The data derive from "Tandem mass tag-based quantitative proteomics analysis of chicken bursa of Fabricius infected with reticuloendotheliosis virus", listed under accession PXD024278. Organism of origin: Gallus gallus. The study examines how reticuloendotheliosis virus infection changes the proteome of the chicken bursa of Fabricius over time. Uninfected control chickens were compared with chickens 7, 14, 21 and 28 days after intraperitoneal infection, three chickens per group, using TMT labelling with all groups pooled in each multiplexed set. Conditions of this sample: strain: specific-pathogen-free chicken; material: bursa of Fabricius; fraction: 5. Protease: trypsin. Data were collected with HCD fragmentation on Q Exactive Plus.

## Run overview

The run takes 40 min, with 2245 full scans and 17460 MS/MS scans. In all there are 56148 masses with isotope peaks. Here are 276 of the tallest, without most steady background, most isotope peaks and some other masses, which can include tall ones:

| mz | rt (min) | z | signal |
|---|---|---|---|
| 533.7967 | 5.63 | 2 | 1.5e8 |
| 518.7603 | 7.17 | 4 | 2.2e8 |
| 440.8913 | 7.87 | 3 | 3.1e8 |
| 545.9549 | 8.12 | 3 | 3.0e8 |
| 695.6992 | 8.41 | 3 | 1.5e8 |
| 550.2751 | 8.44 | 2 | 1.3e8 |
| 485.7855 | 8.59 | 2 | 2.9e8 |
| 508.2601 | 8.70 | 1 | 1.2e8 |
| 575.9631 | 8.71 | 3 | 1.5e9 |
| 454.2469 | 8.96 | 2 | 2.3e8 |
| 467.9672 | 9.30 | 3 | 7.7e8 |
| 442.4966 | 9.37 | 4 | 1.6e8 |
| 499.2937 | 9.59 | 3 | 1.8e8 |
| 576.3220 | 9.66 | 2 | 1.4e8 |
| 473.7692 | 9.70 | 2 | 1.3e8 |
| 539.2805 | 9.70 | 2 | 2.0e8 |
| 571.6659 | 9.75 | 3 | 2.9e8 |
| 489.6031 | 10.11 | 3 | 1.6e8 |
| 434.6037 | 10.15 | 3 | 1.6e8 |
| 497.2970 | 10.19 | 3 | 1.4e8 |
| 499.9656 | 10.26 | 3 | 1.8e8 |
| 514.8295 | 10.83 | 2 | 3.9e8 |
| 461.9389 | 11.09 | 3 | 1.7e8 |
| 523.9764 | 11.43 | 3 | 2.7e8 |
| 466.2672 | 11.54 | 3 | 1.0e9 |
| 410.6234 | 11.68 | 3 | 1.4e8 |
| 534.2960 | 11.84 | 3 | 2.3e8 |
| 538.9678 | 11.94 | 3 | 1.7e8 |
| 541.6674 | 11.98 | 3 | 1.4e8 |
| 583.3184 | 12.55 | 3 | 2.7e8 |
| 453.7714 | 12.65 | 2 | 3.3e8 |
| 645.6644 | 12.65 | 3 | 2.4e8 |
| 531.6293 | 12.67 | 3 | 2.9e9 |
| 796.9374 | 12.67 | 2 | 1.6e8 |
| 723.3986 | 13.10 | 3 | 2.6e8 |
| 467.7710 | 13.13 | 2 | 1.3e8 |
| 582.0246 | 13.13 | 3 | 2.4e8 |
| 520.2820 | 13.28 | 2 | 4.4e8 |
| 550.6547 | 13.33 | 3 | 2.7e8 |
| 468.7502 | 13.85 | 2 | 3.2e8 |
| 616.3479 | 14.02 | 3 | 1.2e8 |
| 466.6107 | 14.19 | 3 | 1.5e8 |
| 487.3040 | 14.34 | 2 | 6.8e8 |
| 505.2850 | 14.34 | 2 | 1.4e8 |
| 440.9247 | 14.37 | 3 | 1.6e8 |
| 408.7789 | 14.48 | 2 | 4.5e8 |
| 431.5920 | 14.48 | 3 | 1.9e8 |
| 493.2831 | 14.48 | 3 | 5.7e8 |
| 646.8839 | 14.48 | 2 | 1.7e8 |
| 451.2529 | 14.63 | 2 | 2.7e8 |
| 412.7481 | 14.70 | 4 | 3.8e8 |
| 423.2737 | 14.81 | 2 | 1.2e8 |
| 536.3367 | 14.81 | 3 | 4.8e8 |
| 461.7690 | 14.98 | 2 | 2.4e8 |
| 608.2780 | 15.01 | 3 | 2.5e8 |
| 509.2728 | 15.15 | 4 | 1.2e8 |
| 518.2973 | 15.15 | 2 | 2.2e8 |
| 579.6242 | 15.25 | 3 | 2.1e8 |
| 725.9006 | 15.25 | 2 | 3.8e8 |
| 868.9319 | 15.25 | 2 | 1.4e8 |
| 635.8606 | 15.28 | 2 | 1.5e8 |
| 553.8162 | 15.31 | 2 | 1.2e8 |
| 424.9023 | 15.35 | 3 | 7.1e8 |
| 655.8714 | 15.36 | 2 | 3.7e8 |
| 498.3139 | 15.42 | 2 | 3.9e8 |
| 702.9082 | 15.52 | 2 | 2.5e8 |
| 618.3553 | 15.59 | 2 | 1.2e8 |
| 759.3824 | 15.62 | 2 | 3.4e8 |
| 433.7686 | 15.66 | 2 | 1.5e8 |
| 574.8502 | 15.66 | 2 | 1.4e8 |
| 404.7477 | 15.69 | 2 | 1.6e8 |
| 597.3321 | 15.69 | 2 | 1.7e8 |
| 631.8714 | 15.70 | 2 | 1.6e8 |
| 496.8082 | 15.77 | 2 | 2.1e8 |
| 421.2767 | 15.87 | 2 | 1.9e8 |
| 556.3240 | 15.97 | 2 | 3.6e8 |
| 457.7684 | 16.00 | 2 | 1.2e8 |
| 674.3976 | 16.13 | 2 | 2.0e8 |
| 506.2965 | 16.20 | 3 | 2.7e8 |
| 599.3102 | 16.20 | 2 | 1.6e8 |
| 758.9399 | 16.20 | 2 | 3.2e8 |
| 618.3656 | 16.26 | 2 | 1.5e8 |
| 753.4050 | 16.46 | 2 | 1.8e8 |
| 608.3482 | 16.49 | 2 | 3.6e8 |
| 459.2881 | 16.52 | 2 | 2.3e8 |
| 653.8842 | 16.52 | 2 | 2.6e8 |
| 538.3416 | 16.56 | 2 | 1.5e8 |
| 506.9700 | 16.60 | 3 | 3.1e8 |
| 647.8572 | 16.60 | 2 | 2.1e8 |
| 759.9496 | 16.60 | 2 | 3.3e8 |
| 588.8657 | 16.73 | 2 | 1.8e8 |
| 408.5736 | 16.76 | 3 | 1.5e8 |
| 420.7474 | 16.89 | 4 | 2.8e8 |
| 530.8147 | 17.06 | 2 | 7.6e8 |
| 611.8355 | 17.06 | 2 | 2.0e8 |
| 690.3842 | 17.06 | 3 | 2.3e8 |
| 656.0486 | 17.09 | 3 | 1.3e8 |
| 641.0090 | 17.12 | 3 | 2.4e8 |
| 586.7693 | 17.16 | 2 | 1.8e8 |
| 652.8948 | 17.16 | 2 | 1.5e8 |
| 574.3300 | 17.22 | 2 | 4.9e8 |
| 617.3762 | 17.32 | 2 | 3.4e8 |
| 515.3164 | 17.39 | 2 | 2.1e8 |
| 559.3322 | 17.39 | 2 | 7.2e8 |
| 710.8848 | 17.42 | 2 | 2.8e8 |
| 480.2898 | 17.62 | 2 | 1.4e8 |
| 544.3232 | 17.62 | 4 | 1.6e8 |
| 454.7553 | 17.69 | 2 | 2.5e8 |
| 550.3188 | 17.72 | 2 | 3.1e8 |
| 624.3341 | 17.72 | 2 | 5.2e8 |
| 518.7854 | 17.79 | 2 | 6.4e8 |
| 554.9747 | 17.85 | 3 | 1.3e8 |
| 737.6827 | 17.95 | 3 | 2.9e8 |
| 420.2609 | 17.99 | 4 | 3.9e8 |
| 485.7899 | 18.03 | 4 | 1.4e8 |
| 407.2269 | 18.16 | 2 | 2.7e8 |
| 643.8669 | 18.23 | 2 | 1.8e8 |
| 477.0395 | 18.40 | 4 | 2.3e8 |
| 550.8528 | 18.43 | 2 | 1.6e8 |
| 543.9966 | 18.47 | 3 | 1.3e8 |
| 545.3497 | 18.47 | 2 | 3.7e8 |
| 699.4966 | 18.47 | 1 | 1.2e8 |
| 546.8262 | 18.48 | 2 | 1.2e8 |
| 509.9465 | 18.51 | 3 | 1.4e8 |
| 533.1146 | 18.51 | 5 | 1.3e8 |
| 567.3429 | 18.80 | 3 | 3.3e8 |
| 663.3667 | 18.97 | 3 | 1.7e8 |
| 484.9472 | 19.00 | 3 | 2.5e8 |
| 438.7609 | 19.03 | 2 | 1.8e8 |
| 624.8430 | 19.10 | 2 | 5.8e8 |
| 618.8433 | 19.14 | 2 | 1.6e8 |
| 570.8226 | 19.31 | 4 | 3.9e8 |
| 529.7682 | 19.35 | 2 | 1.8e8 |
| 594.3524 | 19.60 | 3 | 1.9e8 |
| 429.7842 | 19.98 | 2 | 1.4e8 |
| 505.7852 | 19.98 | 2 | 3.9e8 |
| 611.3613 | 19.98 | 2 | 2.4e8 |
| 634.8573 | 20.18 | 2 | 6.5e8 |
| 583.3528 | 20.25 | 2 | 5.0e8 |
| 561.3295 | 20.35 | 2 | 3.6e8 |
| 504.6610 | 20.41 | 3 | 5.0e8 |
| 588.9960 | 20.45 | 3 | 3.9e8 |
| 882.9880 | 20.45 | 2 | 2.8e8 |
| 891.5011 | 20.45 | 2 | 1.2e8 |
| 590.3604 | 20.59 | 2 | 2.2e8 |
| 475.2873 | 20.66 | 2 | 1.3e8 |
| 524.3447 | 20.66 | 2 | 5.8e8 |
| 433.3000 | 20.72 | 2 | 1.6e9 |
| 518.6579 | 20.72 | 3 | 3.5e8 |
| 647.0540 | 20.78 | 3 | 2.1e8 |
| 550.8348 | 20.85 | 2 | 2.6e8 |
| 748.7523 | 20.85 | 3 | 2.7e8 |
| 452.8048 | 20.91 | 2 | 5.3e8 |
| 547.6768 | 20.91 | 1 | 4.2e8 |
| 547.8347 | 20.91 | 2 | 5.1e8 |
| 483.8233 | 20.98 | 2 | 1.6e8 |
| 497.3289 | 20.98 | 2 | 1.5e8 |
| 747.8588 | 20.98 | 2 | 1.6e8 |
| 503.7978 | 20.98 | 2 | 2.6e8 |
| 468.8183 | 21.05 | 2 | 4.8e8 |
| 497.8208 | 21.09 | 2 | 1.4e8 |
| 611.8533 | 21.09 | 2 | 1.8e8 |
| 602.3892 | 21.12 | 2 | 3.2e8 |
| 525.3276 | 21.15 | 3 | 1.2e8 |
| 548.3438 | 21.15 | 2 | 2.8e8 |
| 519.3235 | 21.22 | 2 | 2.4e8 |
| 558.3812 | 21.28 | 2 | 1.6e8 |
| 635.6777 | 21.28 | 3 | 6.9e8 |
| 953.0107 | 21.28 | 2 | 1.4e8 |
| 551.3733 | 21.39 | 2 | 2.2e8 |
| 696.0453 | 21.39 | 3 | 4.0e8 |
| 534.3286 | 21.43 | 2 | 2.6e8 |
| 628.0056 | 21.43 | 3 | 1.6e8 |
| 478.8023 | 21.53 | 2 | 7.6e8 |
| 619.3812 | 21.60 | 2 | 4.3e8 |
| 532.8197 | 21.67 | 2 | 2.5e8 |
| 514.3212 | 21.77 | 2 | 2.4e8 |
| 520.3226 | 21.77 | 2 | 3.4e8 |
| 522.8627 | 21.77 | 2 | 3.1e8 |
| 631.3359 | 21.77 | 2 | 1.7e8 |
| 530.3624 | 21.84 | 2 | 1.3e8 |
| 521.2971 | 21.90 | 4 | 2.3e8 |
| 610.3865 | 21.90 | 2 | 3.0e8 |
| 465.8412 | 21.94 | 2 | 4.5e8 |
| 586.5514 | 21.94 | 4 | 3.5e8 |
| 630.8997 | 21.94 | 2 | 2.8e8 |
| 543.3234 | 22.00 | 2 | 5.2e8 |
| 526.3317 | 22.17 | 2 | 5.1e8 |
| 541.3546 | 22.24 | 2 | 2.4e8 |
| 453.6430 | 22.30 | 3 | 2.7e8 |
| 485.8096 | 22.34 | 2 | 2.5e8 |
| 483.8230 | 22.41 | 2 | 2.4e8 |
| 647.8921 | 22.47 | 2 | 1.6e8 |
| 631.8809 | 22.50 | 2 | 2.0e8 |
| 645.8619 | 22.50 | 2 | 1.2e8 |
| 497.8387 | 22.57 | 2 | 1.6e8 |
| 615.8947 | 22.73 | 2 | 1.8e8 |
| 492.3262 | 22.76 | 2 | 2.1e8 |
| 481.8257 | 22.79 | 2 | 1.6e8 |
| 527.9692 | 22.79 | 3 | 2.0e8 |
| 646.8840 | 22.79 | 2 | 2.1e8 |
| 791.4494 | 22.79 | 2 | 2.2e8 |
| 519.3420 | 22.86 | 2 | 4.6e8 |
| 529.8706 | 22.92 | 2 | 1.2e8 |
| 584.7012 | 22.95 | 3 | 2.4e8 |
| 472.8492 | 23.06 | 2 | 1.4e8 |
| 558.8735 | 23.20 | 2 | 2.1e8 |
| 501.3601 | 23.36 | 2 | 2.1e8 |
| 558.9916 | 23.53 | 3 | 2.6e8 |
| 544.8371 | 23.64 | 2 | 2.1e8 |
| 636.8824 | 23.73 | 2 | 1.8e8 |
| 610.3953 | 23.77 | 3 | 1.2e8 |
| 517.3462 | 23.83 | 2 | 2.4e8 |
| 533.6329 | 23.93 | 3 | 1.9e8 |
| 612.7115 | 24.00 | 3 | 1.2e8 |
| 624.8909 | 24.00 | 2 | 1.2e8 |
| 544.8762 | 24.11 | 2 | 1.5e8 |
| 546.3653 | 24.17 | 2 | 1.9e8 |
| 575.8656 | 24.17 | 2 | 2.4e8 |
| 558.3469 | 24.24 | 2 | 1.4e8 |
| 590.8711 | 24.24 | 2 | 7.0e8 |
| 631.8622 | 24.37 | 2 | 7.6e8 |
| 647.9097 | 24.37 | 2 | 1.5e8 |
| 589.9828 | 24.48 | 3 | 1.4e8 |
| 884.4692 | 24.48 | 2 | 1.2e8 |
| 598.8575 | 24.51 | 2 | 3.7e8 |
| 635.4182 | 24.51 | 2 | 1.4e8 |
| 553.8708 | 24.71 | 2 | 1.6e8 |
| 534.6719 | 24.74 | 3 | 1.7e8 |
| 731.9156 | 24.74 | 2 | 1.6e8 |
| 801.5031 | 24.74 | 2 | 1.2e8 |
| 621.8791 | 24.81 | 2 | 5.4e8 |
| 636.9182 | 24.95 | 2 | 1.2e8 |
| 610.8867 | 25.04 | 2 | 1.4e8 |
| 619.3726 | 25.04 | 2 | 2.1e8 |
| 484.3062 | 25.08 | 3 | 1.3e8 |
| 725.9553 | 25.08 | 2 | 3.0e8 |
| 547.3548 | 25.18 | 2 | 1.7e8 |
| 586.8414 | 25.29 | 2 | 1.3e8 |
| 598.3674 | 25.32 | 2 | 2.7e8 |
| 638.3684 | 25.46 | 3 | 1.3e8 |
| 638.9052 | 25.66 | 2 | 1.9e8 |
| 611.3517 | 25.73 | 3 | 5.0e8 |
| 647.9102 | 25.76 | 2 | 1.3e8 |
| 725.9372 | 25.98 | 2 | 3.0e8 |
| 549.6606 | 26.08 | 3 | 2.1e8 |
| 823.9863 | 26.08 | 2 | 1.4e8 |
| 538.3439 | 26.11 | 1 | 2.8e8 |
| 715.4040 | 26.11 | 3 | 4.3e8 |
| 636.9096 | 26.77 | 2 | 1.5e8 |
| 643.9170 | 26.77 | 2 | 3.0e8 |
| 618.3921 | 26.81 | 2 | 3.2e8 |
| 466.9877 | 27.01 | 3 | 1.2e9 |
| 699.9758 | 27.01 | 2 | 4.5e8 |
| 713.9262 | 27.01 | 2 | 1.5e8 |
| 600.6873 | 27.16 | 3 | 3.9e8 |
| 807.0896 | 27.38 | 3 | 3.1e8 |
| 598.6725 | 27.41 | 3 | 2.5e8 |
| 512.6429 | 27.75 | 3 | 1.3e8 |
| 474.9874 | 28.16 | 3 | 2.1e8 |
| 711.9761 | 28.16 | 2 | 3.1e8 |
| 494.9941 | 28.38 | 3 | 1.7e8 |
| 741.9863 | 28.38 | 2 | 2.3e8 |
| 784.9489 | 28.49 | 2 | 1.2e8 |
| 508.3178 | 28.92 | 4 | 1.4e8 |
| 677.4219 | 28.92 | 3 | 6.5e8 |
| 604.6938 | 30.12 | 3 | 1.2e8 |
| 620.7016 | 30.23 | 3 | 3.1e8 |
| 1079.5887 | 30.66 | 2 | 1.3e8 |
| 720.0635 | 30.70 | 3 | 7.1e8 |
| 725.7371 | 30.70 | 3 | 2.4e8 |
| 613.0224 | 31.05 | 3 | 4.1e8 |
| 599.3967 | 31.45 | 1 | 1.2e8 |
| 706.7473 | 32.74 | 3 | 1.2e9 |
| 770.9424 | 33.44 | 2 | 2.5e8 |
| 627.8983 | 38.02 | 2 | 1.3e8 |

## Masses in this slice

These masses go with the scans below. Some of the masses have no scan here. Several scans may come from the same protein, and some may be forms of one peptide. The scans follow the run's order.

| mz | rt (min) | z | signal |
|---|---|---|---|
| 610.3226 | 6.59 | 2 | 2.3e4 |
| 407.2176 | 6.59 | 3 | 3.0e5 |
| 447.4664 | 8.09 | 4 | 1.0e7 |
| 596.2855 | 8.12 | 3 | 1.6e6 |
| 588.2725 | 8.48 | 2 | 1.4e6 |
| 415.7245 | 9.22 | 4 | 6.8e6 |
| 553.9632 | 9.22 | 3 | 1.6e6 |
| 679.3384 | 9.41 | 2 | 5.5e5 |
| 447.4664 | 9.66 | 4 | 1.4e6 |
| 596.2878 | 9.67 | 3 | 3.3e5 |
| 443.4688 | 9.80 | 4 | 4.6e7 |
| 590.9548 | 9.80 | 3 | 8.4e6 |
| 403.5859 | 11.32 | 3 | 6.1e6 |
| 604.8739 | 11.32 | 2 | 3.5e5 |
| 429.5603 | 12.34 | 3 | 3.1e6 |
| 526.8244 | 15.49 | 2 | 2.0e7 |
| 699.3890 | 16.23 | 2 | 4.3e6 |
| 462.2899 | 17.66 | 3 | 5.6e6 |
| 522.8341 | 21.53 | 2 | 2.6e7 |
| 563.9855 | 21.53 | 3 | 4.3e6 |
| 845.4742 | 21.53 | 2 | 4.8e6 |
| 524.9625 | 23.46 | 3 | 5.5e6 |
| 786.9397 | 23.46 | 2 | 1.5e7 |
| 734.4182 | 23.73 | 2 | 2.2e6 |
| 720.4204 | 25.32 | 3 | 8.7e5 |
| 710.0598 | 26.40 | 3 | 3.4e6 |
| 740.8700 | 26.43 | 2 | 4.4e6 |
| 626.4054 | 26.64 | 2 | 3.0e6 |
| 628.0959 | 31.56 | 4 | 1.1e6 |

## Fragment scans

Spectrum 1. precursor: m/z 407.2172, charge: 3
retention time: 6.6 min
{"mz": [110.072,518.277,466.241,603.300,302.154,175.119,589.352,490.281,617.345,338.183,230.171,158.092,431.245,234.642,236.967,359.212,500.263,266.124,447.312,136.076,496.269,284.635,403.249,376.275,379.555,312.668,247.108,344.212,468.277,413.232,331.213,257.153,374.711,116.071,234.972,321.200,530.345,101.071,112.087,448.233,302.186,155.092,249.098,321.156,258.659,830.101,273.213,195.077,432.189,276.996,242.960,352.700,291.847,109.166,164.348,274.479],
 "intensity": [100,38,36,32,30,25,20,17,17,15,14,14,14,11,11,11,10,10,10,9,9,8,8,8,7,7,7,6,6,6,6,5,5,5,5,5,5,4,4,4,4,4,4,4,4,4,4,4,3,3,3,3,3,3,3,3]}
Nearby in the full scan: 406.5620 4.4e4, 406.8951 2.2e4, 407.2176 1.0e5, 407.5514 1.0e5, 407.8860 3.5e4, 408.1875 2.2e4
Top candidate: [+229.1629]-GGSSVHQYR (very strong)
Peak labels: {"Imm-H": 110.07, "b4": 518.28, "y3": 466.24, "y4": 603.30, "y4 2+": 302.15, "y1": 175.12, "a5": 589.35, "a4": 490.28, "b5": 617.35, "y2": 338.18, "whole tag": 230.17, "y1-NH3": 158.09, "b3": 431.25, "b4-H2O": 500.26, "internal HQ": 266.12, "Imm-Y": 136.08, "a3": 403.25, "b2": 344.21, "b3-H2O": 413.23, "Imm-Q": 101.07, "Imm-R-NH3": 112.09, "y3-H2O": 448.23, "y2-NH3": 321.16}

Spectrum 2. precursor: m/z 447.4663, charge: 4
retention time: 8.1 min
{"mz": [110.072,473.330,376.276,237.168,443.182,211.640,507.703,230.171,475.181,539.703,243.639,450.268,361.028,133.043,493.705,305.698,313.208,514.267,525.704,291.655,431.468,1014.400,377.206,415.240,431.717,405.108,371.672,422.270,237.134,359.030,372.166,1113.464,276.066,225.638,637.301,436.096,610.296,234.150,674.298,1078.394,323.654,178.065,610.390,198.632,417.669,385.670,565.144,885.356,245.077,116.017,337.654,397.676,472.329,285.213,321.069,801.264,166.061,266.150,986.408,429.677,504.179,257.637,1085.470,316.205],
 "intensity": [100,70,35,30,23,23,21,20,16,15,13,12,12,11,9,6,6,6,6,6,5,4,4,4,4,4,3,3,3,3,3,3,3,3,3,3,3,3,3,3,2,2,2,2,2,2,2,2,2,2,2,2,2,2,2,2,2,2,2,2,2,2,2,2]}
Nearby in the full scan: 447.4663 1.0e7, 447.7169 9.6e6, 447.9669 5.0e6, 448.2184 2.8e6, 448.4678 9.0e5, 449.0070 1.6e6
Top candidate: [+229.1629]-M[+15.9949]HC[+57.0215]C[+57.0215]DEVHPK[+229.1629] (very strong)
Peak labels: {"Imm-H": 110.07, "y2": 473.33, "y1": 376.28, "y2 2+": 237.17, "whole tag": 230.17, "b5 2+": 475.18, "b6 2+": 539.70, "b2-CH4SO": 450.27, "Imm-C(cam)": 133.04, "y3 2+": 305.70, "b2": 514.27, "p-CH4SO 4+": 431.47, "b6-CH4SO": 1014.40, "b1": 377.21, "p-CH4SO 4+ 13C": 431.72, "internal C[+57.0215]DE": 405.11, "internal VH": 237.13, "b7-CH4SO": 1113.46, "internal C[+57.0215]D": 276.07, "y8 2+": 637.30, "internal C[+57.0215]C[+57.0215]D": 436.10, "b3-CH4SO": 610.30, "b3": 674.30, "b6": 1078.39, "y3": 610.39, "b4 2+": 417.67, "internal C[+57.0215]C[+57.0215]DE": 565.14, "b5-CH4SO": 885.36, "internal DE": 245.08, "b3 2+": 337.65, "internal C[+57.0215]C[+57.0215]": 321.07, "internal C[+57.0215]DEV": 504.18, "b2 2+": 257.64}

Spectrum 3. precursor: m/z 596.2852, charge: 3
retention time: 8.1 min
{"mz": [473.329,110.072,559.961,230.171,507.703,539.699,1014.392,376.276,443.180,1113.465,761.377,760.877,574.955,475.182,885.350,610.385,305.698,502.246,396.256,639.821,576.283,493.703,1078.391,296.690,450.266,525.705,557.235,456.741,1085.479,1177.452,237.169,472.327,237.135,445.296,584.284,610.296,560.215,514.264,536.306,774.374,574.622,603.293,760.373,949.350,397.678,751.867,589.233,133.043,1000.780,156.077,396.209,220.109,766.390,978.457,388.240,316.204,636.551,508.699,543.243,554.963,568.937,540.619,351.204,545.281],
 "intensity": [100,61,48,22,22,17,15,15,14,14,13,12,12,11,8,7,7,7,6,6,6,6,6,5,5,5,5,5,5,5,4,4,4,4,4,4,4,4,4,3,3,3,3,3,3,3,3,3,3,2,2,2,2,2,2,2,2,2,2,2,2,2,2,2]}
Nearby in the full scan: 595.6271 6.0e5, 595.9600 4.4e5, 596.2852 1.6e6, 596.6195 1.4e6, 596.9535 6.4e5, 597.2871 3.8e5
The same neutral mass as scan 2, in a different charge state and at about the same time. Recurring here: scan 2's b5 2+, b6, b6 2+, y1, y2, y2 2+, y3 and y3 2+.
Top candidate: [+229.1629]-M[+15.9949]HC[+57.0215]C[+57.0215]DEVHPK[+229.1629] (very strong)
Peak labels: {"y2": 473.33, "Imm-H": 110.07, "whole tag": 230.17, "b6 2+": 539.70, "b6-CH4SO": 1014.39, "y1": 376.28, "b7-CH4SO": 1113.47, "p-CH4SO 3+": 574.96, "b5 2+": 475.18, "b5-CH4SO": 885.35, "y3": 610.39, "y3 2+": 305.70, "b6": 1078.39, "b2-CH4SO": 450.27, "b7": 1177.45, "y2 2+": 237.17, "internal VH": 237.14, "b3-CH4SO": 610.30, "b2": 514.26, "b5": 949.35, "b7 2+": 589.23, "Imm-C(cam)": 133.04}

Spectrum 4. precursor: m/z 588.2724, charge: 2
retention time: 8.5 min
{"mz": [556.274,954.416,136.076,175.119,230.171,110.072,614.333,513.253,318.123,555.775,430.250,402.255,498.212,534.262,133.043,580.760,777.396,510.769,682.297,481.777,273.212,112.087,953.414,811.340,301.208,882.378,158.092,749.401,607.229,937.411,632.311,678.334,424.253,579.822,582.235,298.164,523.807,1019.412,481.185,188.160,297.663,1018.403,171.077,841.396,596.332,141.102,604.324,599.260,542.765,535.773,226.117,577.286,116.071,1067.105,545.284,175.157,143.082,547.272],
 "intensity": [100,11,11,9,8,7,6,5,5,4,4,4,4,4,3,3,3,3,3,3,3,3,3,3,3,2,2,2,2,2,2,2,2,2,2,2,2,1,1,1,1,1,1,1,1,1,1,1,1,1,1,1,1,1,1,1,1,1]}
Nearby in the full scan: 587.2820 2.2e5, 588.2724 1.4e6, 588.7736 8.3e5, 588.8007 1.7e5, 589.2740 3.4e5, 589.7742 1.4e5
Top candidate: [+229.1629]-AEM[+15.9949]TYC[+57.0215]R (very strong)
Peak labels: {"p-CH4SO 2+": 556.27, "Imm-Y": 136.08, "y1": 175.12, "whole tag": 230.17, "b4-CH4SO": 614.33, "y2-NH3": 318.12, "b2": 430.25, "a2": 402.26, "y3": 498.21, "Imm-C(cam)": 133.04, "b5-CH4SO": 777.40, "y5-CH4SO": 682.30, "a1": 273.21, "Imm-R-NH3": 112.09, "y6-CH4SO": 811.34, "b1": 301.21, "y1-NH3": 158.09, "b4": 678.33, "y4-NH3": 582.24, "y3-NH3": 481.19, "b5": 841.40, "y4": 599.26, "b3": 577.29}

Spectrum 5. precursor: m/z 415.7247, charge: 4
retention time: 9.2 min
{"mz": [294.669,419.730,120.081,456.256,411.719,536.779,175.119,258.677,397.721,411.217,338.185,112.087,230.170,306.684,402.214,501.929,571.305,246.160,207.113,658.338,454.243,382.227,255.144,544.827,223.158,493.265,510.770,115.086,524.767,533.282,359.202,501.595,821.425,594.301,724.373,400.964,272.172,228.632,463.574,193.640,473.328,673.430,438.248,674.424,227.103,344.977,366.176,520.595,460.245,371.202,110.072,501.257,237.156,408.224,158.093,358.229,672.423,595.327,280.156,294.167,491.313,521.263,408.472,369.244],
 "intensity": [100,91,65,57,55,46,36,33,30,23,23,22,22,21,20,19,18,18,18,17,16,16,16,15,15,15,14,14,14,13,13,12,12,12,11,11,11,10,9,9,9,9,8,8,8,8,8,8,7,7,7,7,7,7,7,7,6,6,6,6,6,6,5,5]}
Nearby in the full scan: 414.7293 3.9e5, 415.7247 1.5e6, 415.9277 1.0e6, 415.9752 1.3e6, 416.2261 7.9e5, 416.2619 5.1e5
Top candidate: [+229.1629]-RSDSFPERPSPR (very strong)
Peak labels: {"b3 2+": 294.67, "y7 2+": 419.73, "Imm-F": 120.08, "y4": 456.26, "b5 2+": 411.72, "y9 2+": 536.78, "y1": 175.12, "p-H2O 4+": 411.22, "b4 2+": 338.19, "Imm-R-NH3": 112.09, "whole tag": 230.17, "y5 2+": 306.68, "b8 3+": 402.21, "b3-NH3": 571.31, "b4-NH3": 658.34, "y2-NH3": 255.14, "y8 2+": 493.27, "b7 2+": 524.77, "y3": 359.20, "y7-NH3": 821.43, "y6-NH3": 724.37, "y2": 272.17, "y4 2+": 228.63, "b10 3+": 463.57, "b1 2+": 193.64, "y4-H2O": 438.25, "internal PE": 227.10, "b6 2+": 460.25, "y6 2+": 371.20, "b2 2+": 237.16, "y1-NH3": 158.09, "y5-NH3": 595.33, "y7 3+": 280.16}

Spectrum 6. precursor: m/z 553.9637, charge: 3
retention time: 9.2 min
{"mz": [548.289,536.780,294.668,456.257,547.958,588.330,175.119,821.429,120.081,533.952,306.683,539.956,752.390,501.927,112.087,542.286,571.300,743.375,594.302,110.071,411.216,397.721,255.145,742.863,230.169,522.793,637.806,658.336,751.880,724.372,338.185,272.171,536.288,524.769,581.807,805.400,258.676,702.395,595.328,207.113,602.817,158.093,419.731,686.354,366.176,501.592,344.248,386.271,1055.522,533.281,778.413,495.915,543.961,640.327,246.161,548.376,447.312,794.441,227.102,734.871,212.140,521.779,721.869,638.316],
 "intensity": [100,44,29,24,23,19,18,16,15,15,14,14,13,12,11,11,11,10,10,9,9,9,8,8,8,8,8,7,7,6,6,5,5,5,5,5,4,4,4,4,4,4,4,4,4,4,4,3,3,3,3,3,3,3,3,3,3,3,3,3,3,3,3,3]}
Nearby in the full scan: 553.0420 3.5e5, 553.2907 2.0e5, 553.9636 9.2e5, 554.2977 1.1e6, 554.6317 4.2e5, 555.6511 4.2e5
The same neutral mass as scan 5, in a different charge state and at about the same time. The peaks in common include that scan's b4 2+, b7 2+, y1, y2, y4, y5 2+, y7 2+ and y9 2+.
Top candidate: [+229.1629]-RSDSFPERPSPR (very strong)
Peak labels: {"p-NH3 3+": 548.29, "y9 2+": 536.78, "b3 2+": 294.67, "y4": 456.26, "p-H2O 3+": 547.96, "b3": 588.33, "y1": 175.12, "y7-NH3": 821.43, "Imm-F": 120.08, "y5 2+": 306.68, "Imm-R-NH3": 112.09, "b3-NH3": 571.30, "y7-NH3 2+": 411.22, "y2-NH3": 255.15, "whole tag": 230.17, "y11 2+": 637.81, "b4-NH3": 658.34, "y6-NH3": 724.37, "b4 2+": 338.19, "y2": 272.17, "b7 2+": 524.77, "b5-NH3": 805.40, "y5-NH3": 595.33, "b8 2+": 602.82, "y1-NH3": 158.09, "y7 2+": 419.73, "b1": 386.27, "y9-NH3": 1055.52, "internal PE": 227.10, "b11-NH3 2+": 734.87}

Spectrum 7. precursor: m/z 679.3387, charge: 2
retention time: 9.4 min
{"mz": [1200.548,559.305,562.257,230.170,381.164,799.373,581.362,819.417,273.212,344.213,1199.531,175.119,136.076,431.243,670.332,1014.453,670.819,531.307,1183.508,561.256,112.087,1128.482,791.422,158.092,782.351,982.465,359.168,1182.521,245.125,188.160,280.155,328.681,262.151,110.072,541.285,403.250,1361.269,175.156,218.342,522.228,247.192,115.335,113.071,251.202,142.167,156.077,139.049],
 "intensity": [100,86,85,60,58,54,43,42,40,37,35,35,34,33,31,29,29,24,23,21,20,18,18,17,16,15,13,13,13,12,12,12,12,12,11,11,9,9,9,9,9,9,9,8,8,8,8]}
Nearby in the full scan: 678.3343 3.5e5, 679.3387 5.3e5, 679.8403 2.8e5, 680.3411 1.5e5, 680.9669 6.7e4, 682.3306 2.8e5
Top candidate: [+229.1629]-NSQPYYNSR (very strong)
Peak labels: {"b3": 559.31, "whole tag": 230.17, "y6": 799.37, "b5": 819.42, "b1": 344.21, "y1": 175.12, "Imm-Y": 136.08, "b2": 431.24, "p-H2O 2+": 670.33, "y8": 1014.45, "p-NH3 2+": 670.82, "a3": 531.31, "Imm-R-NH3": 112.09, "a5": 791.42, "y1-NH3": 158.09, "y6-NH3": 782.35, "y3-NH3": 359.17, "y2-NH3": 245.13, "y2": 262.15, "b3-H2O": 541.29, "a2": 403.25, "y4-NH3": 522.23}

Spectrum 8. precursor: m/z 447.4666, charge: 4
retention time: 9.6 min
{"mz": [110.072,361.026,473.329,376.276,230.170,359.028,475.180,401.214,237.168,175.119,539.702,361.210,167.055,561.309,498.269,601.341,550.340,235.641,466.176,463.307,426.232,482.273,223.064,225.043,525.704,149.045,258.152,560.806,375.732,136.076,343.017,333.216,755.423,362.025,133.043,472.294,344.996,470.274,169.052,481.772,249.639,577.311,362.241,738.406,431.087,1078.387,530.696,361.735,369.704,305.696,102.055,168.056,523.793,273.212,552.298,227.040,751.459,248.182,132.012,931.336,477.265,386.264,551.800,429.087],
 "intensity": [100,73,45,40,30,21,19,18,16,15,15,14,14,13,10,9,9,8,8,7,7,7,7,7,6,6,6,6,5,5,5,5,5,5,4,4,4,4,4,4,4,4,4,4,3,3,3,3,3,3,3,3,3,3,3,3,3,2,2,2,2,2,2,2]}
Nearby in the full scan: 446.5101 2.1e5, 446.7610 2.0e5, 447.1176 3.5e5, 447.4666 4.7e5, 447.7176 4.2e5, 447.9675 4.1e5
Same precursor as scan 2, but 2 min later. Recurring here: that scan's b5 2+, b6, b6 2+, y1, y2, y2 2+ and y3 2+.
Top candidate: [+229.1629]-M[+15.9949]HC[+57.0215]C[+57.0215]DEVHPK[+229.1629] (strong)
Peak labels: {"Imm-H": 110.07, "y2": 473.33, "y1": 376.28, "whole tag": 230.17, "b5 2+": 475.18, "y2 2+": 237.17, "b6 2+": 539.70, "b5-H2O 2+": 466.18, "Imm-C(cam)": 133.04, "b6": 1078.39, "b6-H2O 2+": 530.70, "y3 2+": 305.70, "Imm-E": 102.06, "b5-H2O": 931.34, "y6 2+": 477.27}

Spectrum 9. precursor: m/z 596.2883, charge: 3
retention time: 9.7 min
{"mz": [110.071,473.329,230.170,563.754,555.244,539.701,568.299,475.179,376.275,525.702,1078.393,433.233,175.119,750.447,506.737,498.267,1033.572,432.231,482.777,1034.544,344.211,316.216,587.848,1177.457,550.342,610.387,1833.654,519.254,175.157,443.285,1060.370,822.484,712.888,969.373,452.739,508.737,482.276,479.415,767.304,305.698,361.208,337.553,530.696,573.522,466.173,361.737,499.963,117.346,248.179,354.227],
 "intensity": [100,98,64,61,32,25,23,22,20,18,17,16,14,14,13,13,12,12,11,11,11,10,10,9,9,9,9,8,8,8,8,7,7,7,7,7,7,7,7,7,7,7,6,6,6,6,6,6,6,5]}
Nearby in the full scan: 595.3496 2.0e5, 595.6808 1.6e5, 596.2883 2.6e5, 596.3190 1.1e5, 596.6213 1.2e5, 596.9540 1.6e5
The same neutral mass as scan 8, at another charge and at about the same time. The peaks in common include scan 8's b5 2+, b6, b6 2+, y1, y2 and y3 2+.
Top candidate: [+229.1629]-M[+15.9949]HC[+57.0215]C[+57.0215]DEVHPK[+229.1629] (strong)
Peak labels: {"Imm-H": 110.07, "y2": 473.33, "whole tag": 230.17, "b6 2+": 539.70, "b5 2+": 475.18, "y1": 376.28, "b6": 1078.39, "b7": 1177.46, "y3": 610.39, "y3 2+": 305.70, "b6-H2O 2+": 530.70, "b5-H2O 2+": 466.17}

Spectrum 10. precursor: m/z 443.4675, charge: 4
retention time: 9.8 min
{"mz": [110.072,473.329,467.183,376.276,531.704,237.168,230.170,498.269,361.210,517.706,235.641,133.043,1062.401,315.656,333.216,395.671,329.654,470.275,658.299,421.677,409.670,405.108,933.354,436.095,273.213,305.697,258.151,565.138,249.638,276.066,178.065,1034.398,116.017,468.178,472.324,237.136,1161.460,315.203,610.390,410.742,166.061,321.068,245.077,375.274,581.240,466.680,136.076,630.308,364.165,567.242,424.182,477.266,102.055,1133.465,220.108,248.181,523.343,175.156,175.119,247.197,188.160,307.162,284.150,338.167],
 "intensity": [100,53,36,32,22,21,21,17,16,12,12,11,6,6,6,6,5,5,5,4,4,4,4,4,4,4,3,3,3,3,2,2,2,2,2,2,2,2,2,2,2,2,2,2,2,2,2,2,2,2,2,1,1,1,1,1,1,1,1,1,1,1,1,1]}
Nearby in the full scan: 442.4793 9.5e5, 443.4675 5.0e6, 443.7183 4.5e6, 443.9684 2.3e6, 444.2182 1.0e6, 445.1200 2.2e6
Relative to scan 3, this peptide measures about 15.99 Da lighter. Recurring here: scan 3's y1, y2, y2 2+, y3 and y3 2+. Moved by the same mass, divided by the ion's charge: that scan's b2 to 498.27, b5 to 933.35, b5 2+ to 467.18, b6 to 1062.40, b6 2+ to 531.70.
Top candidate: [+229.1629]-MHC[+57.0215]C[+57.0215]DEVHPK[+229.1629] (very strong)
Peak labels: {"Imm-H": 110.07, "y2": 473.33, "b5 2+": 467.18, "y1": 376.28, "b6 2+": 531.70, "y2 2+": 237.17, "whole tag": 230.17, "b2": 498.27, "b1": 361.21, "Imm-C(cam)": 133.04, "b6": 1062.40, "a1": 333.22, "b3 2+": 329.65, "a2": 470.28, "b3": 658.30, "b4 2+": 409.67, "internal C[+57.0215]DE": 405.11, "b5": 933.35, "internal C[+57.0215]C[+57.0215]D": 436.10, "y3 2+": 305.70, "internal C[+57.0215]C[+57.0215]DE": 565.14, "b2 2+": 249.64, "internal C[+57.0215]D": 276.07, "a6": 1034.40, "internal VH": 237.14, "b7": 1161.46, "y3": 610.39, "internal C[+57.0215]C[+57.0215]": 321.07, "internal DE": 245.08, "b7 2+": 581.24, "a3": 630.31, "y6 2+": 477.27, "Imm-E": 102.06}

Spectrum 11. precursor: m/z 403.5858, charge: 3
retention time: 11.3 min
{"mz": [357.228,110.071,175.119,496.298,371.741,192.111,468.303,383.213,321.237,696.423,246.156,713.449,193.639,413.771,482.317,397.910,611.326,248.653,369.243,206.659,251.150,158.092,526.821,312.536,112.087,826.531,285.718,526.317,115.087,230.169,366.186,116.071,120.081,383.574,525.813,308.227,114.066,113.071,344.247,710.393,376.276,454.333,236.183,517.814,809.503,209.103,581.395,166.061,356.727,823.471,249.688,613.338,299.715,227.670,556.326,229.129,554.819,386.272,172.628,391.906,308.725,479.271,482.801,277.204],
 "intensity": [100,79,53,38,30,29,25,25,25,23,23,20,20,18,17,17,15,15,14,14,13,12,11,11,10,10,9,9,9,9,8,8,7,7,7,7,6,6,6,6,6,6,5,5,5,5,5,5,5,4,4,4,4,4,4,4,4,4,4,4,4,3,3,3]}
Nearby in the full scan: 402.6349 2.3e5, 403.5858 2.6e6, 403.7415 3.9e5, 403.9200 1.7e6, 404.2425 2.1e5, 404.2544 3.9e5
Top candidate: [+229.1629]-RIVDLHAR (very strong)
Peak labels: {"b4 2+": 357.23, "Imm-H": 110.07, "y1": 175.12, "y4": 496.30, "y3 2+": 192.11, "y3": 383.21, "b4-NH3": 696.42, "y2": 246.16, "b4": 713.45, "b1 2+": 193.64, "b5 2+": 413.77, "p-NH3 3+": 397.91, "y5": 611.33, "y4 2+": 248.65, "internal LH": 251.15, "y1-NH3": 158.09, "Imm-R-NH3": 112.09, "b5": 826.53, "whole tag": 230.17, "y3-NH3": 366.19, "y6": 710.39, "b7 2+": 517.81, "b5-NH3": 809.50, "internal HA": 209.10, "b3-NH3": 581.40, "y7": 823.47, "b3 2+": 299.72, "y2-NH3": 229.13, "b1": 386.27, "y4-NH3": 479.27}

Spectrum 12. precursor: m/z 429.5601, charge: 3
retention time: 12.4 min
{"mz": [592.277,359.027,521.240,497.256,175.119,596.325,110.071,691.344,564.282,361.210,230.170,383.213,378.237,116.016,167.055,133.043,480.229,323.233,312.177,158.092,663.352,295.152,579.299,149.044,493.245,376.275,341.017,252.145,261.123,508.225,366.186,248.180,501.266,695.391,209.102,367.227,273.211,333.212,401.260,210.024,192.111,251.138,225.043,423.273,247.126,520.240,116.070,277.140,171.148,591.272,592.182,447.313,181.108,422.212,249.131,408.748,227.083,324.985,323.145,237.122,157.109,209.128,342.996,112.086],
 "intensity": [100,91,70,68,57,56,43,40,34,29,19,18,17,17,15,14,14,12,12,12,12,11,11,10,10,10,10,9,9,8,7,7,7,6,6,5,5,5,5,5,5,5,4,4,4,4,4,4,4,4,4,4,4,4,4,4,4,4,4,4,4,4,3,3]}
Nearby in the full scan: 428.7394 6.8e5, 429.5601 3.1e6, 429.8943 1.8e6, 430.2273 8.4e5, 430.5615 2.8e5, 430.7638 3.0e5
Top candidate: [+229.1629]-MC[+57.0215]AVVNAHR (very strong)
Peak labels: {"b3": 592.28, "b2": 521.24, "y4": 497.26, "y1": 175.12, "y5": 596.33, "Imm-H": 110.07, "b4": 691.34, "a3": 564.28, "b1": 361.21, "whole tag": 230.17, "y3": 383.21, "Imm-C(cam)": 133.04, "y4-NH3": 480.23, "y2": 312.18, "y1-NH3": 158.09, "a4": 663.35, "y2-NH3": 295.15, "y5-NH3": 579.30, "a2": 493.25, "y3-NH3": 366.19, "y6": 695.39, "internal AH": 209.10, "a1": 333.21, "y3 2+": 192.11, "internal AH-CO": 181.11, "internal VNAH": 422.21, "y4 2+": 249.13, "internal NAH": 323.15, "y1-H2O": 157.11, "Imm-R-NH3": 112.09}

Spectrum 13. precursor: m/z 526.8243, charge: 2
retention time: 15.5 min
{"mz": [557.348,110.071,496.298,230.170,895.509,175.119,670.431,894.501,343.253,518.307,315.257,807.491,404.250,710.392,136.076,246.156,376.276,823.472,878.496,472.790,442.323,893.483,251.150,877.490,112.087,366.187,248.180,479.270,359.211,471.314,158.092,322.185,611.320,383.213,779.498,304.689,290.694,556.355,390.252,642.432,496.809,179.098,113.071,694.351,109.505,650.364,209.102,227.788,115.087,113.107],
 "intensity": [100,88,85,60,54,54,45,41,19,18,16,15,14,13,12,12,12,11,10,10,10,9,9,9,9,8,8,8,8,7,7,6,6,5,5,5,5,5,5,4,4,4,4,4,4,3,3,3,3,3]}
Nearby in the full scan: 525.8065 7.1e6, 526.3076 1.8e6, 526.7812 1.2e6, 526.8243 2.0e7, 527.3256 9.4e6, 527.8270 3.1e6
Compared with scan 11, this peptide measures about 156.10 Da lighter. The peaks in common include scan 11's y1, y2, y3, y4, y5 and y6. Shifted by that mass: that scan's b4 to 557.35 (b3 here), b5 to 670.43 (b4 here).
Top candidate: [+229.1629]-IVDLHAR (moderate); else [+229.1629]-LVDLHAR (very weak)
Peak labels, taking the likeliest candidate: {"b3": 557.35, "Imm-H": 110.07, "y4": 496.30, "whole tag": 230.17, "y1": 175.12, "b4": 670.43, "b1": 343.25, "p-NH3 2+": 518.31, "a1": 315.26, "b5": 807.49, "b5 2+": 404.25, "y6": 710.39, "y2": 246.16, "b2": 442.32, "internal LH": 251.15, "Imm-R-NH3": 112.09, "y3-NH3": 366.19, "y4-NH3": 479.27, "y1-NH3": 158.09, "internal LHA": 322.19, "y5": 611.32, "y3": 383.21, "a5": 779.50, "internal HA": 209.10}

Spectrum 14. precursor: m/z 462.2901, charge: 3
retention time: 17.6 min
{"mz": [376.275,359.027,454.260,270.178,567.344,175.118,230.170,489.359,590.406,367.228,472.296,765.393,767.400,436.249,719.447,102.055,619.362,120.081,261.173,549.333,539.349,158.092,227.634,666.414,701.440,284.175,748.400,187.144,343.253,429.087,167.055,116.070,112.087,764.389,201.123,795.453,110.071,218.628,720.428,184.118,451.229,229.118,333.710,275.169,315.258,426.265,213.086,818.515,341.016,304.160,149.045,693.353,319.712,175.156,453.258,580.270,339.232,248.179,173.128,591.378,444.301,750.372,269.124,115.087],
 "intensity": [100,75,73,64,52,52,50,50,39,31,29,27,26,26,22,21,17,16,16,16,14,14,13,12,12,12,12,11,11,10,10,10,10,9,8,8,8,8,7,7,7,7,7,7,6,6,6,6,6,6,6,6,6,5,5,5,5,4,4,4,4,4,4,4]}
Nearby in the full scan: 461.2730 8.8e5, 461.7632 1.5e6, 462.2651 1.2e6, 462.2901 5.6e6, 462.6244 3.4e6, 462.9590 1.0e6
Top candidate: [+229.1629]-HSIVETLK[+229.1629] (very strong)
Peak labels: {"y1": 376.28, "b2": 454.26, "b3": 567.34, "whole tag": 230.17, "y2": 489.36, "y3": 590.41, "b1": 367.23, "b2-H2O": 436.25, "y4": 719.45, "Imm-E": 102.06, "b3-H2O": 549.33, "a3": 539.35, "b2 2+": 227.63, "b4": 666.41, "y4-H2O": 701.44, "b3 2+": 284.18, "internal SI": 201.12, "b5": 795.45, "Imm-H": 110.07, "b2-H2O 2+": 218.63, "b1 2+": 184.12, "internal VE": 229.12, "b4 2+": 333.71, "b3-H2O 2+": 275.17, "a2": 426.27, "y5": 818.52, "a1": 339.23, "internal SI-CO": 173.13}

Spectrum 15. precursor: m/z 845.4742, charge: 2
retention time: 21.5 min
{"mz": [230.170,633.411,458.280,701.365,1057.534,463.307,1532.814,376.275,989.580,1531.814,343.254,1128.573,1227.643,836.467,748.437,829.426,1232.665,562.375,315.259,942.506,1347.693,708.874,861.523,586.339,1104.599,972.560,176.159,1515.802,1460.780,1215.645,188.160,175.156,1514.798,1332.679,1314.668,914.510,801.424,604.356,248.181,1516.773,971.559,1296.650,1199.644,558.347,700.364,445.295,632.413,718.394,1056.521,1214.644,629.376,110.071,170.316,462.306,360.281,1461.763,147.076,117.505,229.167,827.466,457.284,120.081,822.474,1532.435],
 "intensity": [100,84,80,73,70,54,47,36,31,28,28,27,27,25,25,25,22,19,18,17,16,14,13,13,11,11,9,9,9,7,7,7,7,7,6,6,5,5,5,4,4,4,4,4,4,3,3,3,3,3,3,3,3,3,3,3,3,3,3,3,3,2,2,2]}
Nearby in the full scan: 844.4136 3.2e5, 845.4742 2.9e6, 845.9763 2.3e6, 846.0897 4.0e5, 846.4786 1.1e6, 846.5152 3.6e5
Top candidate: [+229.1629]-LN[+0.9840]QDQLDAVSK[+229.1629] (very strong)
Peak labels: {"whole tag": 230.17, "y4": 633.41, "b2": 458.28, "b4": 701.37, "b7": 1057.53, "y2": 463.31, "y1": 376.28, "y7": 989.58, "b1": 343.25, "b8": 1128.57, "b9": 1227.64, "p-H2O 2+": 836.47, "y5": 748.44, "b5": 829.43, "y9": 1232.67, "y3": 562.38, "a1": 315.26, "b6": 942.51, "y10": 1347.69, "y6": 861.52, "b3": 586.34, "y8": 1104.60, "y7-NH3": 972.56, "y9-NH3": 1215.65, "b10": 1314.67, "a6": 914.51, "a5": 801.42, "b10-H2O": 1296.65, "a9": 1199.64, "a3": 558.35, "y2-H2O": 445.30, "y9-H2O": 1214.64}

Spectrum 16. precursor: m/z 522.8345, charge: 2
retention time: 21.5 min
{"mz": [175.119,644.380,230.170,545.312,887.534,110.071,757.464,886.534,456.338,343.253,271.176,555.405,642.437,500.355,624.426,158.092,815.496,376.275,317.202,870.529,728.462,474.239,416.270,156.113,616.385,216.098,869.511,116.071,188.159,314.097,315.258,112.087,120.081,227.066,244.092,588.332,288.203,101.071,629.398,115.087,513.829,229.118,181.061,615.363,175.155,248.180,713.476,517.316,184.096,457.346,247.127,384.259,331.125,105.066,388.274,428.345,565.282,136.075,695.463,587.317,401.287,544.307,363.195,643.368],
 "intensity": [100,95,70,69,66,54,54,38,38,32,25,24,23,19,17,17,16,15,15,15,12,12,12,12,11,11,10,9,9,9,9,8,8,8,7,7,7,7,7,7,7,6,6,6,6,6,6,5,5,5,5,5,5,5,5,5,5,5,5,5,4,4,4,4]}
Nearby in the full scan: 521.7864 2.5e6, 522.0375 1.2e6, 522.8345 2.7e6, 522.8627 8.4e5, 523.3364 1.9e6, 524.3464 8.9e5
Top candidate: [+229.1629]-SVEVILR (weak); else [+229.1629]-SVEVLIR (very weak)
Peak labels, taking the likeliest candidate: {"y1": 175.12, "b4": 644.38, "whole tag": 230.17, "b3": 545.31, "b5": 757.46, "y2-NH3": 271.18, "y4": 500.36, "y1-NH3": 158.09, "b1": 317.20, "y6": 728.46, "b2": 416.27, "a4": 616.39, "Imm-R-NH3": 112.09, "y2": 288.20, "y5": 629.40, "p-H2O 2+": 513.83, "internal VE": 229.12, "a3": 517.32, "y3-NH3": 384.26, "a2": 388.27, "y3": 401.29}

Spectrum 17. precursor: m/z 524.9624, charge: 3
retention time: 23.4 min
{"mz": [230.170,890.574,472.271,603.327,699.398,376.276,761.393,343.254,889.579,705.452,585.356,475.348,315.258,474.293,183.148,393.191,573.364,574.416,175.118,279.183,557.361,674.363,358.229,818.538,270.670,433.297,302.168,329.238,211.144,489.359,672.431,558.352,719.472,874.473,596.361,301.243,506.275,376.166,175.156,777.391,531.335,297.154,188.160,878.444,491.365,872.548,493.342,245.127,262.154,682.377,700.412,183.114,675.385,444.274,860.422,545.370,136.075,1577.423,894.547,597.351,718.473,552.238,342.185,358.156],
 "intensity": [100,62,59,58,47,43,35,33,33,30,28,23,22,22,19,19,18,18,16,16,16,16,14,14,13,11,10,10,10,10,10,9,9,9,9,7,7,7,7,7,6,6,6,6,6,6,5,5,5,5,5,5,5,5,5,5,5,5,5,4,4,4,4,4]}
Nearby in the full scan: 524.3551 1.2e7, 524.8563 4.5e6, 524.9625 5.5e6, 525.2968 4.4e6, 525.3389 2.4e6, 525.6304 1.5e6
Top candidate: [+229.1629]-QNINLSAPIMSR (very strong)
Peak labels: {"whole tag": 230.17, "b2": 472.27, "y5": 603.33, "b4": 699.40, "y7": 761.39, "b3": 585.36, "y3": 393.19, "y1": 175.12, "a3": 557.36, "y6": 674.36, "b1": 358.23, "y5 2+": 302.17, "y8": 874.47, "y4": 506.28, "y3-NH3": 376.17, "y2-NH3": 245.13, "y2": 262.15, "b4-NH3": 682.38, "a2": 444.27, "internal PIM": 342.19}

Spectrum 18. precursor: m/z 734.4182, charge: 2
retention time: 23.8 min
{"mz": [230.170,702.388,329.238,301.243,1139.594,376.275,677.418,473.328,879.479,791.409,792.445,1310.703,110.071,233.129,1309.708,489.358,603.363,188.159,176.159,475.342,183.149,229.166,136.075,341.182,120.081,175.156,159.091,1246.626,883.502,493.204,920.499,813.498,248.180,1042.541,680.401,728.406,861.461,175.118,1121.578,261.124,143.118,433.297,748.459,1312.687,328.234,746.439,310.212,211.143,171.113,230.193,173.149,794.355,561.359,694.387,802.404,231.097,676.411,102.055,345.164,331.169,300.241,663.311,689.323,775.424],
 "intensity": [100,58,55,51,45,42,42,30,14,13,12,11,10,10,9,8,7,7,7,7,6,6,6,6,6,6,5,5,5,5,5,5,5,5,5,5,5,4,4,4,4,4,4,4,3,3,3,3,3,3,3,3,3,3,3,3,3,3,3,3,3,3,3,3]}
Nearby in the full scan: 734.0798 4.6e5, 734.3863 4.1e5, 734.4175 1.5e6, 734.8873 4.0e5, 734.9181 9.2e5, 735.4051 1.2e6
Top candidate: [+229.1629]-VPYSN[+0.9840]GMLK[+229.1629] (very strong)
Peak labels: {"whole tag": 230.17, "b1": 329.24, "a1": 301.24, "y8": 1139.59, "y1": 376.28, "y4": 677.42, "y6": 879.48, "b5": 791.41, "y5": 792.45, "internal PY-CO": 233.13, "y2": 489.36, "Imm-Y": 136.08, "y7": 1042.54, "y6-H2O": 861.46, "y8-H2O": 1121.58, "internal PY": 261.12, "a3": 561.36, "y5-NH3": 775.42}

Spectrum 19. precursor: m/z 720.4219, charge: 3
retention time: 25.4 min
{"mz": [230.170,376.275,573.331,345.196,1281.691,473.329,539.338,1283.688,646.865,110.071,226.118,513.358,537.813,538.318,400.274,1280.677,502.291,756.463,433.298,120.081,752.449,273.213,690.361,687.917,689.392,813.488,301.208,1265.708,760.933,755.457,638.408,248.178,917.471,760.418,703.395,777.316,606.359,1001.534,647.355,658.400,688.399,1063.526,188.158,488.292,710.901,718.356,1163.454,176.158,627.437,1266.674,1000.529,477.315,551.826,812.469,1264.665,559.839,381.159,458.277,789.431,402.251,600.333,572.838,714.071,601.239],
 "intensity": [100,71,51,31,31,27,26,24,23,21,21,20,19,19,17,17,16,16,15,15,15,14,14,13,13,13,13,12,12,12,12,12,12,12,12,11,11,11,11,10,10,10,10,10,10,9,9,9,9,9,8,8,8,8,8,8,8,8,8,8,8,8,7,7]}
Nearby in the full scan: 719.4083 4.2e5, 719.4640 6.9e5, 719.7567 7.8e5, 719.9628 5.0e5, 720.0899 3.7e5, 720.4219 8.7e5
Top candidate: [+229.1629]-SK[+229.1629]EAEAAFLNVYK[+229.1629] picked at isotope +2 (very strong)
Peak labels: {"whole tag": 230.17, "y1": 376.28, "b7 2+": 573.33, "y2": 539.34, "b8 2+": 646.87, "b6 2+": 537.81, "b6 2+ 13C": 538.32, "b5 2+": 502.29, "Imm-F": 120.08, "y4": 752.45, "y9-H2O": 1265.71, "y3": 638.41, "b3 2+": 402.25}

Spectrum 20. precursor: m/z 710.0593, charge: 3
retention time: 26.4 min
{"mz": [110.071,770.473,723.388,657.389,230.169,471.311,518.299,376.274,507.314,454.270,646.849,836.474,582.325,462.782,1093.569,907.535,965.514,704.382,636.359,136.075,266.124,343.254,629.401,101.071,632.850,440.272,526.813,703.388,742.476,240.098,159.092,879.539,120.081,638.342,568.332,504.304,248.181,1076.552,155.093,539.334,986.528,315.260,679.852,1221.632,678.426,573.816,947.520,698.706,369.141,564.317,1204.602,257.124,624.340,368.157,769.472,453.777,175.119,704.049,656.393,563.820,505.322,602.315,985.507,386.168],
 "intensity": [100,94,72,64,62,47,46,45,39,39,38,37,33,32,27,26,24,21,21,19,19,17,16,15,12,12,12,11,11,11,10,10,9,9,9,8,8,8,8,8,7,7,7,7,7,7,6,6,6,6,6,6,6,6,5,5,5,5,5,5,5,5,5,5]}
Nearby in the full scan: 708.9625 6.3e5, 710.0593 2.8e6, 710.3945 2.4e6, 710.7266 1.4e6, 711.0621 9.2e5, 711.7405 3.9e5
Top candidate: [+229.1629]-LQWLHQQELSEMK[+229.1629] (very strong)
Peak labels: {"Imm-H": 110.07, "b4": 770.47, "y4": 723.39, "b3": 657.39, "whole tag": 230.17, "b2": 471.31, "b6 2+": 518.30, "y1": 376.27, "y2": 507.31, "b5 2+": 454.27, "b8 2+": 646.85, "y5": 836.47, "b7 2+": 582.33, "y7": 1093.57, "b5": 907.54, "y6": 965.51, "p-NH3 3+": 704.38, "y3": 636.36, "internal HQ": 266.12, "b1": 343.25, "a3": 629.40, "Imm-Q": 101.07, "b9 2+": 703.39, "a4": 742.48, "Imm-W": 159.09, "a5": 879.54, "y7-NH3": 1076.55, "a1": 315.26, "y9 2+": 679.85, "y8": 1221.63, "b7-NH3 2+": 573.82, "y8-NH3": 1204.60, "internal QQ": 257.12, "internal QQE-H2O": 368.16, "p-H2O 3+": 704.05, "y8-H2O 2+": 602.32, "internal QQE": 386.17}

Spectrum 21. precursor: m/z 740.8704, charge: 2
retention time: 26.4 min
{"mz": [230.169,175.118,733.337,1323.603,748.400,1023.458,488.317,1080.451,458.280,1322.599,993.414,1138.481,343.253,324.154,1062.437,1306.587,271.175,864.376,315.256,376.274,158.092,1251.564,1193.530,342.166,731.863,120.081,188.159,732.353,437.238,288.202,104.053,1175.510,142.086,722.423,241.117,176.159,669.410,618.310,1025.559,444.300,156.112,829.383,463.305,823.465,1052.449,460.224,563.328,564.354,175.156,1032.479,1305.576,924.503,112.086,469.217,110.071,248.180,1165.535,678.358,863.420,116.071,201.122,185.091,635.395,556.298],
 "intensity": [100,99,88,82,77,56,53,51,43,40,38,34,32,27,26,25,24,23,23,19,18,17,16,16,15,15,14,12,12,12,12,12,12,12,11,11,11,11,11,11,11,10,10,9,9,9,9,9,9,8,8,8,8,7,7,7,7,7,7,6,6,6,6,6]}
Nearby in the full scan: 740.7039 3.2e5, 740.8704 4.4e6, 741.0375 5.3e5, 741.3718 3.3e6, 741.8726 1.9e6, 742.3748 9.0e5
Top candidate: [+229.1629]-LDC[+57.0215]DMESIIR (very strong)
Peak labels: {"whole tag": 230.17, "y1": 175.12, "b4": 733.34, "y6": 748.40, "y8": 1023.46, "y4": 488.32, "b7": 1080.45, "b2": 458.28, "b6": 993.41, "y9": 1138.48, "b1": 343.25, "b7-H2O": 1062.44, "y2-NH3": 271.18, "b5": 864.38, "a1": 315.26, "y1-NH3": 158.09, "b8": 1193.53, "p-H2O 2+": 731.86, "p-NH3 2+": 732.35, "y2": 288.20, "Imm-M": 104.05, "b3": 618.31, "a7": 1052.45, "Imm-R-NH3": 112.09, "a8": 1165.54, "y7": 863.42, "internal SI": 201.12}

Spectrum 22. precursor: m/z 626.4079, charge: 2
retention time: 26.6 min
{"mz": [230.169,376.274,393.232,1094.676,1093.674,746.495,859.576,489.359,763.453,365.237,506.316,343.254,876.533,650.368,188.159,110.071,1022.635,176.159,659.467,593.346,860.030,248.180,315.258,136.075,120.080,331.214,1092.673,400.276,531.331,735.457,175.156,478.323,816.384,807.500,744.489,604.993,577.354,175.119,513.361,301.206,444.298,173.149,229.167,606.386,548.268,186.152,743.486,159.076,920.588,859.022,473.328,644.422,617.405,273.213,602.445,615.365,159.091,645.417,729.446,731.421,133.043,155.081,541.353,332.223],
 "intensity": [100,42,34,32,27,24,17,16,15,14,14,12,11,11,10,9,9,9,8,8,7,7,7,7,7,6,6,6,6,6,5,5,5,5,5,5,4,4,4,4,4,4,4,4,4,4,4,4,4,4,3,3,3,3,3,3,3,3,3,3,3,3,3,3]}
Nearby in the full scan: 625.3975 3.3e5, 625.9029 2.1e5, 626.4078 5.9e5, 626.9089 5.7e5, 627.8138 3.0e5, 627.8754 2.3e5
Top candidate: [+229.1629]-YISGILK[+229.1629] (very strong)
Peak labels: {"whole tag": 230.17, "y1": 376.27, "b1": 393.23, "y5": 746.50, "y6": 859.58, "y2": 489.36, "b5": 763.45, "a1": 365.24, "b2": 506.32, "b6": 876.53, "b4": 650.37, "y4": 659.47, "b3": 593.35, "Imm-Y": 136.08, "a5": 735.46, "a2": 478.32, "p-H2O 2+": 617.41, "y3": 602.45}

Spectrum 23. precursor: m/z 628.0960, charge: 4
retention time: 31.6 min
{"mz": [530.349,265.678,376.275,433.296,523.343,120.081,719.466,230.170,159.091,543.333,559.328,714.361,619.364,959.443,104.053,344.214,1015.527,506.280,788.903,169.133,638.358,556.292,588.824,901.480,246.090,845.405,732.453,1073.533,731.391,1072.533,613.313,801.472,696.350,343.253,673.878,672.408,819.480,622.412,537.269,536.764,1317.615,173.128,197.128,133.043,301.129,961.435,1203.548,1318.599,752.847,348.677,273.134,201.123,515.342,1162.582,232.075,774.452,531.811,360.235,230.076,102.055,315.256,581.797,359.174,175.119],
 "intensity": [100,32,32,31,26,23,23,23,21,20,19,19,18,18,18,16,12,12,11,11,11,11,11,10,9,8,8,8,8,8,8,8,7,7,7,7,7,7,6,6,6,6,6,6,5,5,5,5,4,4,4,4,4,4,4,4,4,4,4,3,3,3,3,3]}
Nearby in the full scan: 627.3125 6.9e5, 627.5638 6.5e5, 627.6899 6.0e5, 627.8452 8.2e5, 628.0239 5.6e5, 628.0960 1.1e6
Top candidate: not identified

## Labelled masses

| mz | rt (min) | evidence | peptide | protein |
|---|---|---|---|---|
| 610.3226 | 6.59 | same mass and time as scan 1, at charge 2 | [+229.1629]-GGSSVHQYR | SETD5 |
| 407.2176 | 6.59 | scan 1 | [+229.1629]-GGSSVHQYR | SETD5 |
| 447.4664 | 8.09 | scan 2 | [+229.1629]-M[+15.9949]HC[+57.0215]C[+57.0215]DEVHPK[+229.1629] | DNA replication licensing factor MCM6 (Q5ZKB2) |
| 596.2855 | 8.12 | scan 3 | [+229.1629]-M[+15.9949]HC[+57.0215]C[+57.0215]DEVHPK[+229.1629] | DNA replication licensing factor MCM6 (Q5ZKB2) |
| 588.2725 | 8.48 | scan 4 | [+229.1629]-AEM[+15.9949]TYC[+57.0215]R | DHX29 |
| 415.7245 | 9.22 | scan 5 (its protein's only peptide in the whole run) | [+229.1629]-RSDSFPERPSPR | NELFE (rests on one peptide) |
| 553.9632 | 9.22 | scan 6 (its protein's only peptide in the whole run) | [+229.1629]-RSDSFPERPSPR | NELFE (rests on one peptide) |
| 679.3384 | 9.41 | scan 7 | [+229.1629]-NSQPYYNSR | CAPRIN1 |
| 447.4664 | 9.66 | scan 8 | [+229.1629]-M[+15.9949]HC[+57.0215]C[+57.0215]DEVHPK[+229.1629] | DNA replication licensing factor MCM6 (Q5ZKB2) |
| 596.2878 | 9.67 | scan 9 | [+229.1629]-M[+15.9949]HC[+57.0215]C[+57.0215]DEVHPK[+229.1629] | DNA replication licensing factor MCM6 (Q5ZKB2) |
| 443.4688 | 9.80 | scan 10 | [+229.1629]-MHC[+57.0215]C[+57.0215]DEVHPK[+229.1629] | DNA replication licensing factor MCM6 (Q5ZKB2) |
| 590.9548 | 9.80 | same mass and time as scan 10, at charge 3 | [+229.1629]-MHC[+57.0215]C[+57.0215]DEVHPK[+229.1629] | DNA replication licensing factor MCM6 (Q5ZKB2) |
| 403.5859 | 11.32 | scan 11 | [+229.1629]-RIVDLHAR | DNA replication licensing factor MCM6 (Q5ZKB2) |
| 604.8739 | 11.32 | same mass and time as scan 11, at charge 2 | [+229.1629]-RIVDLHAR | DNA replication licensing factor MCM6 (Q5ZKB2) |
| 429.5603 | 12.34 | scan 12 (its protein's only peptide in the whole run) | [+229.1629]-MC[+57.0215]AVVNAHR | PMLL (rests on one peptide) |
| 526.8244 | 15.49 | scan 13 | [+229.1629]-IVDLHAR (I or L uncertain) | DNA replication licensing factor MCM6 (Q5ZKB2) |
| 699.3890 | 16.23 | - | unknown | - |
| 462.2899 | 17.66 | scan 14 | [+229.1629]-HSIVETLK[+229.1629] | DHX29 |
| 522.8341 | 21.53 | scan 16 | [+229.1629]-SVEVILR (I or L uncertain) | DNA replication licensing factor MCM6 (Q5ZKB2) |
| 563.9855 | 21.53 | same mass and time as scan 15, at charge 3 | [+229.1629]-LN[+0.9840]QDQLDAVSK[+229.1629] | CAPRIN1 |
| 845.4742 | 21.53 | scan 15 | [+229.1629]-LN[+0.9840]QDQLDAVSK[+229.1629] | CAPRIN1 |
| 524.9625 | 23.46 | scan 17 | [+229.1629]-QNINLSAPIMSR | DNA replication licensing factor MCM6 (Q5ZKB2) |
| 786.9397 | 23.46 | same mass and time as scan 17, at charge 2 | [+229.1629]-QNINLSAPIMSR | DNA replication licensing factor MCM6 (Q5ZKB2) |
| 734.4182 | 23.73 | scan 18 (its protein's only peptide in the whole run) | [+229.1629]-VPYSN[+0.9840]GMLK[+229.1629] | AKAP1 (rests on one peptide) |
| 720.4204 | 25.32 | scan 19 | [+229.1629]-SK[+229.1629]EAEAAFLNVYK[+229.1629] picked at isotope +2 | CUX1 |
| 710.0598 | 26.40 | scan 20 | [+229.1629]-LQWLHQQELSEMK[+229.1629] | ZMYND8 |
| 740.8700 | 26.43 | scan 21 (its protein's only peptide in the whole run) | [+229.1629]-LDC[+57.0215]DMESIIR | FOXO1 (rests on one peptide) |
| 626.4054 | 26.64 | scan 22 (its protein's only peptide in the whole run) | [+229.1629]-YISGILK[+229.1629] | PHKA2 (rests on one peptide) |
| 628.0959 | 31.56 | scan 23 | unknown | - |

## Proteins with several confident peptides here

- Scans 2, 3, 8, 9, 10, 11, 13, 16 and 17: 5 peptides of DNA replication licensing factor MCM6 (RCJMB04_11p11, Q5ZKB2). These scans cover residues 224-230, 519-530, 552-559 and 635-644 of its 916 residues.
- Scans 4 and 14: 2 peptides of ATP-dependent RNA helicase DHX29 (DHX29, A0A8V0YU49). These scans cover residues 581-588 and 1158-1164 of its 1372 residues.
- Scans 7 and 15: 2 peptides of Cell cycle associated protein 1 (CAPRIN1, Q5XNV3). These scans cover residues 81-91 and 593-601 of its 702 residues.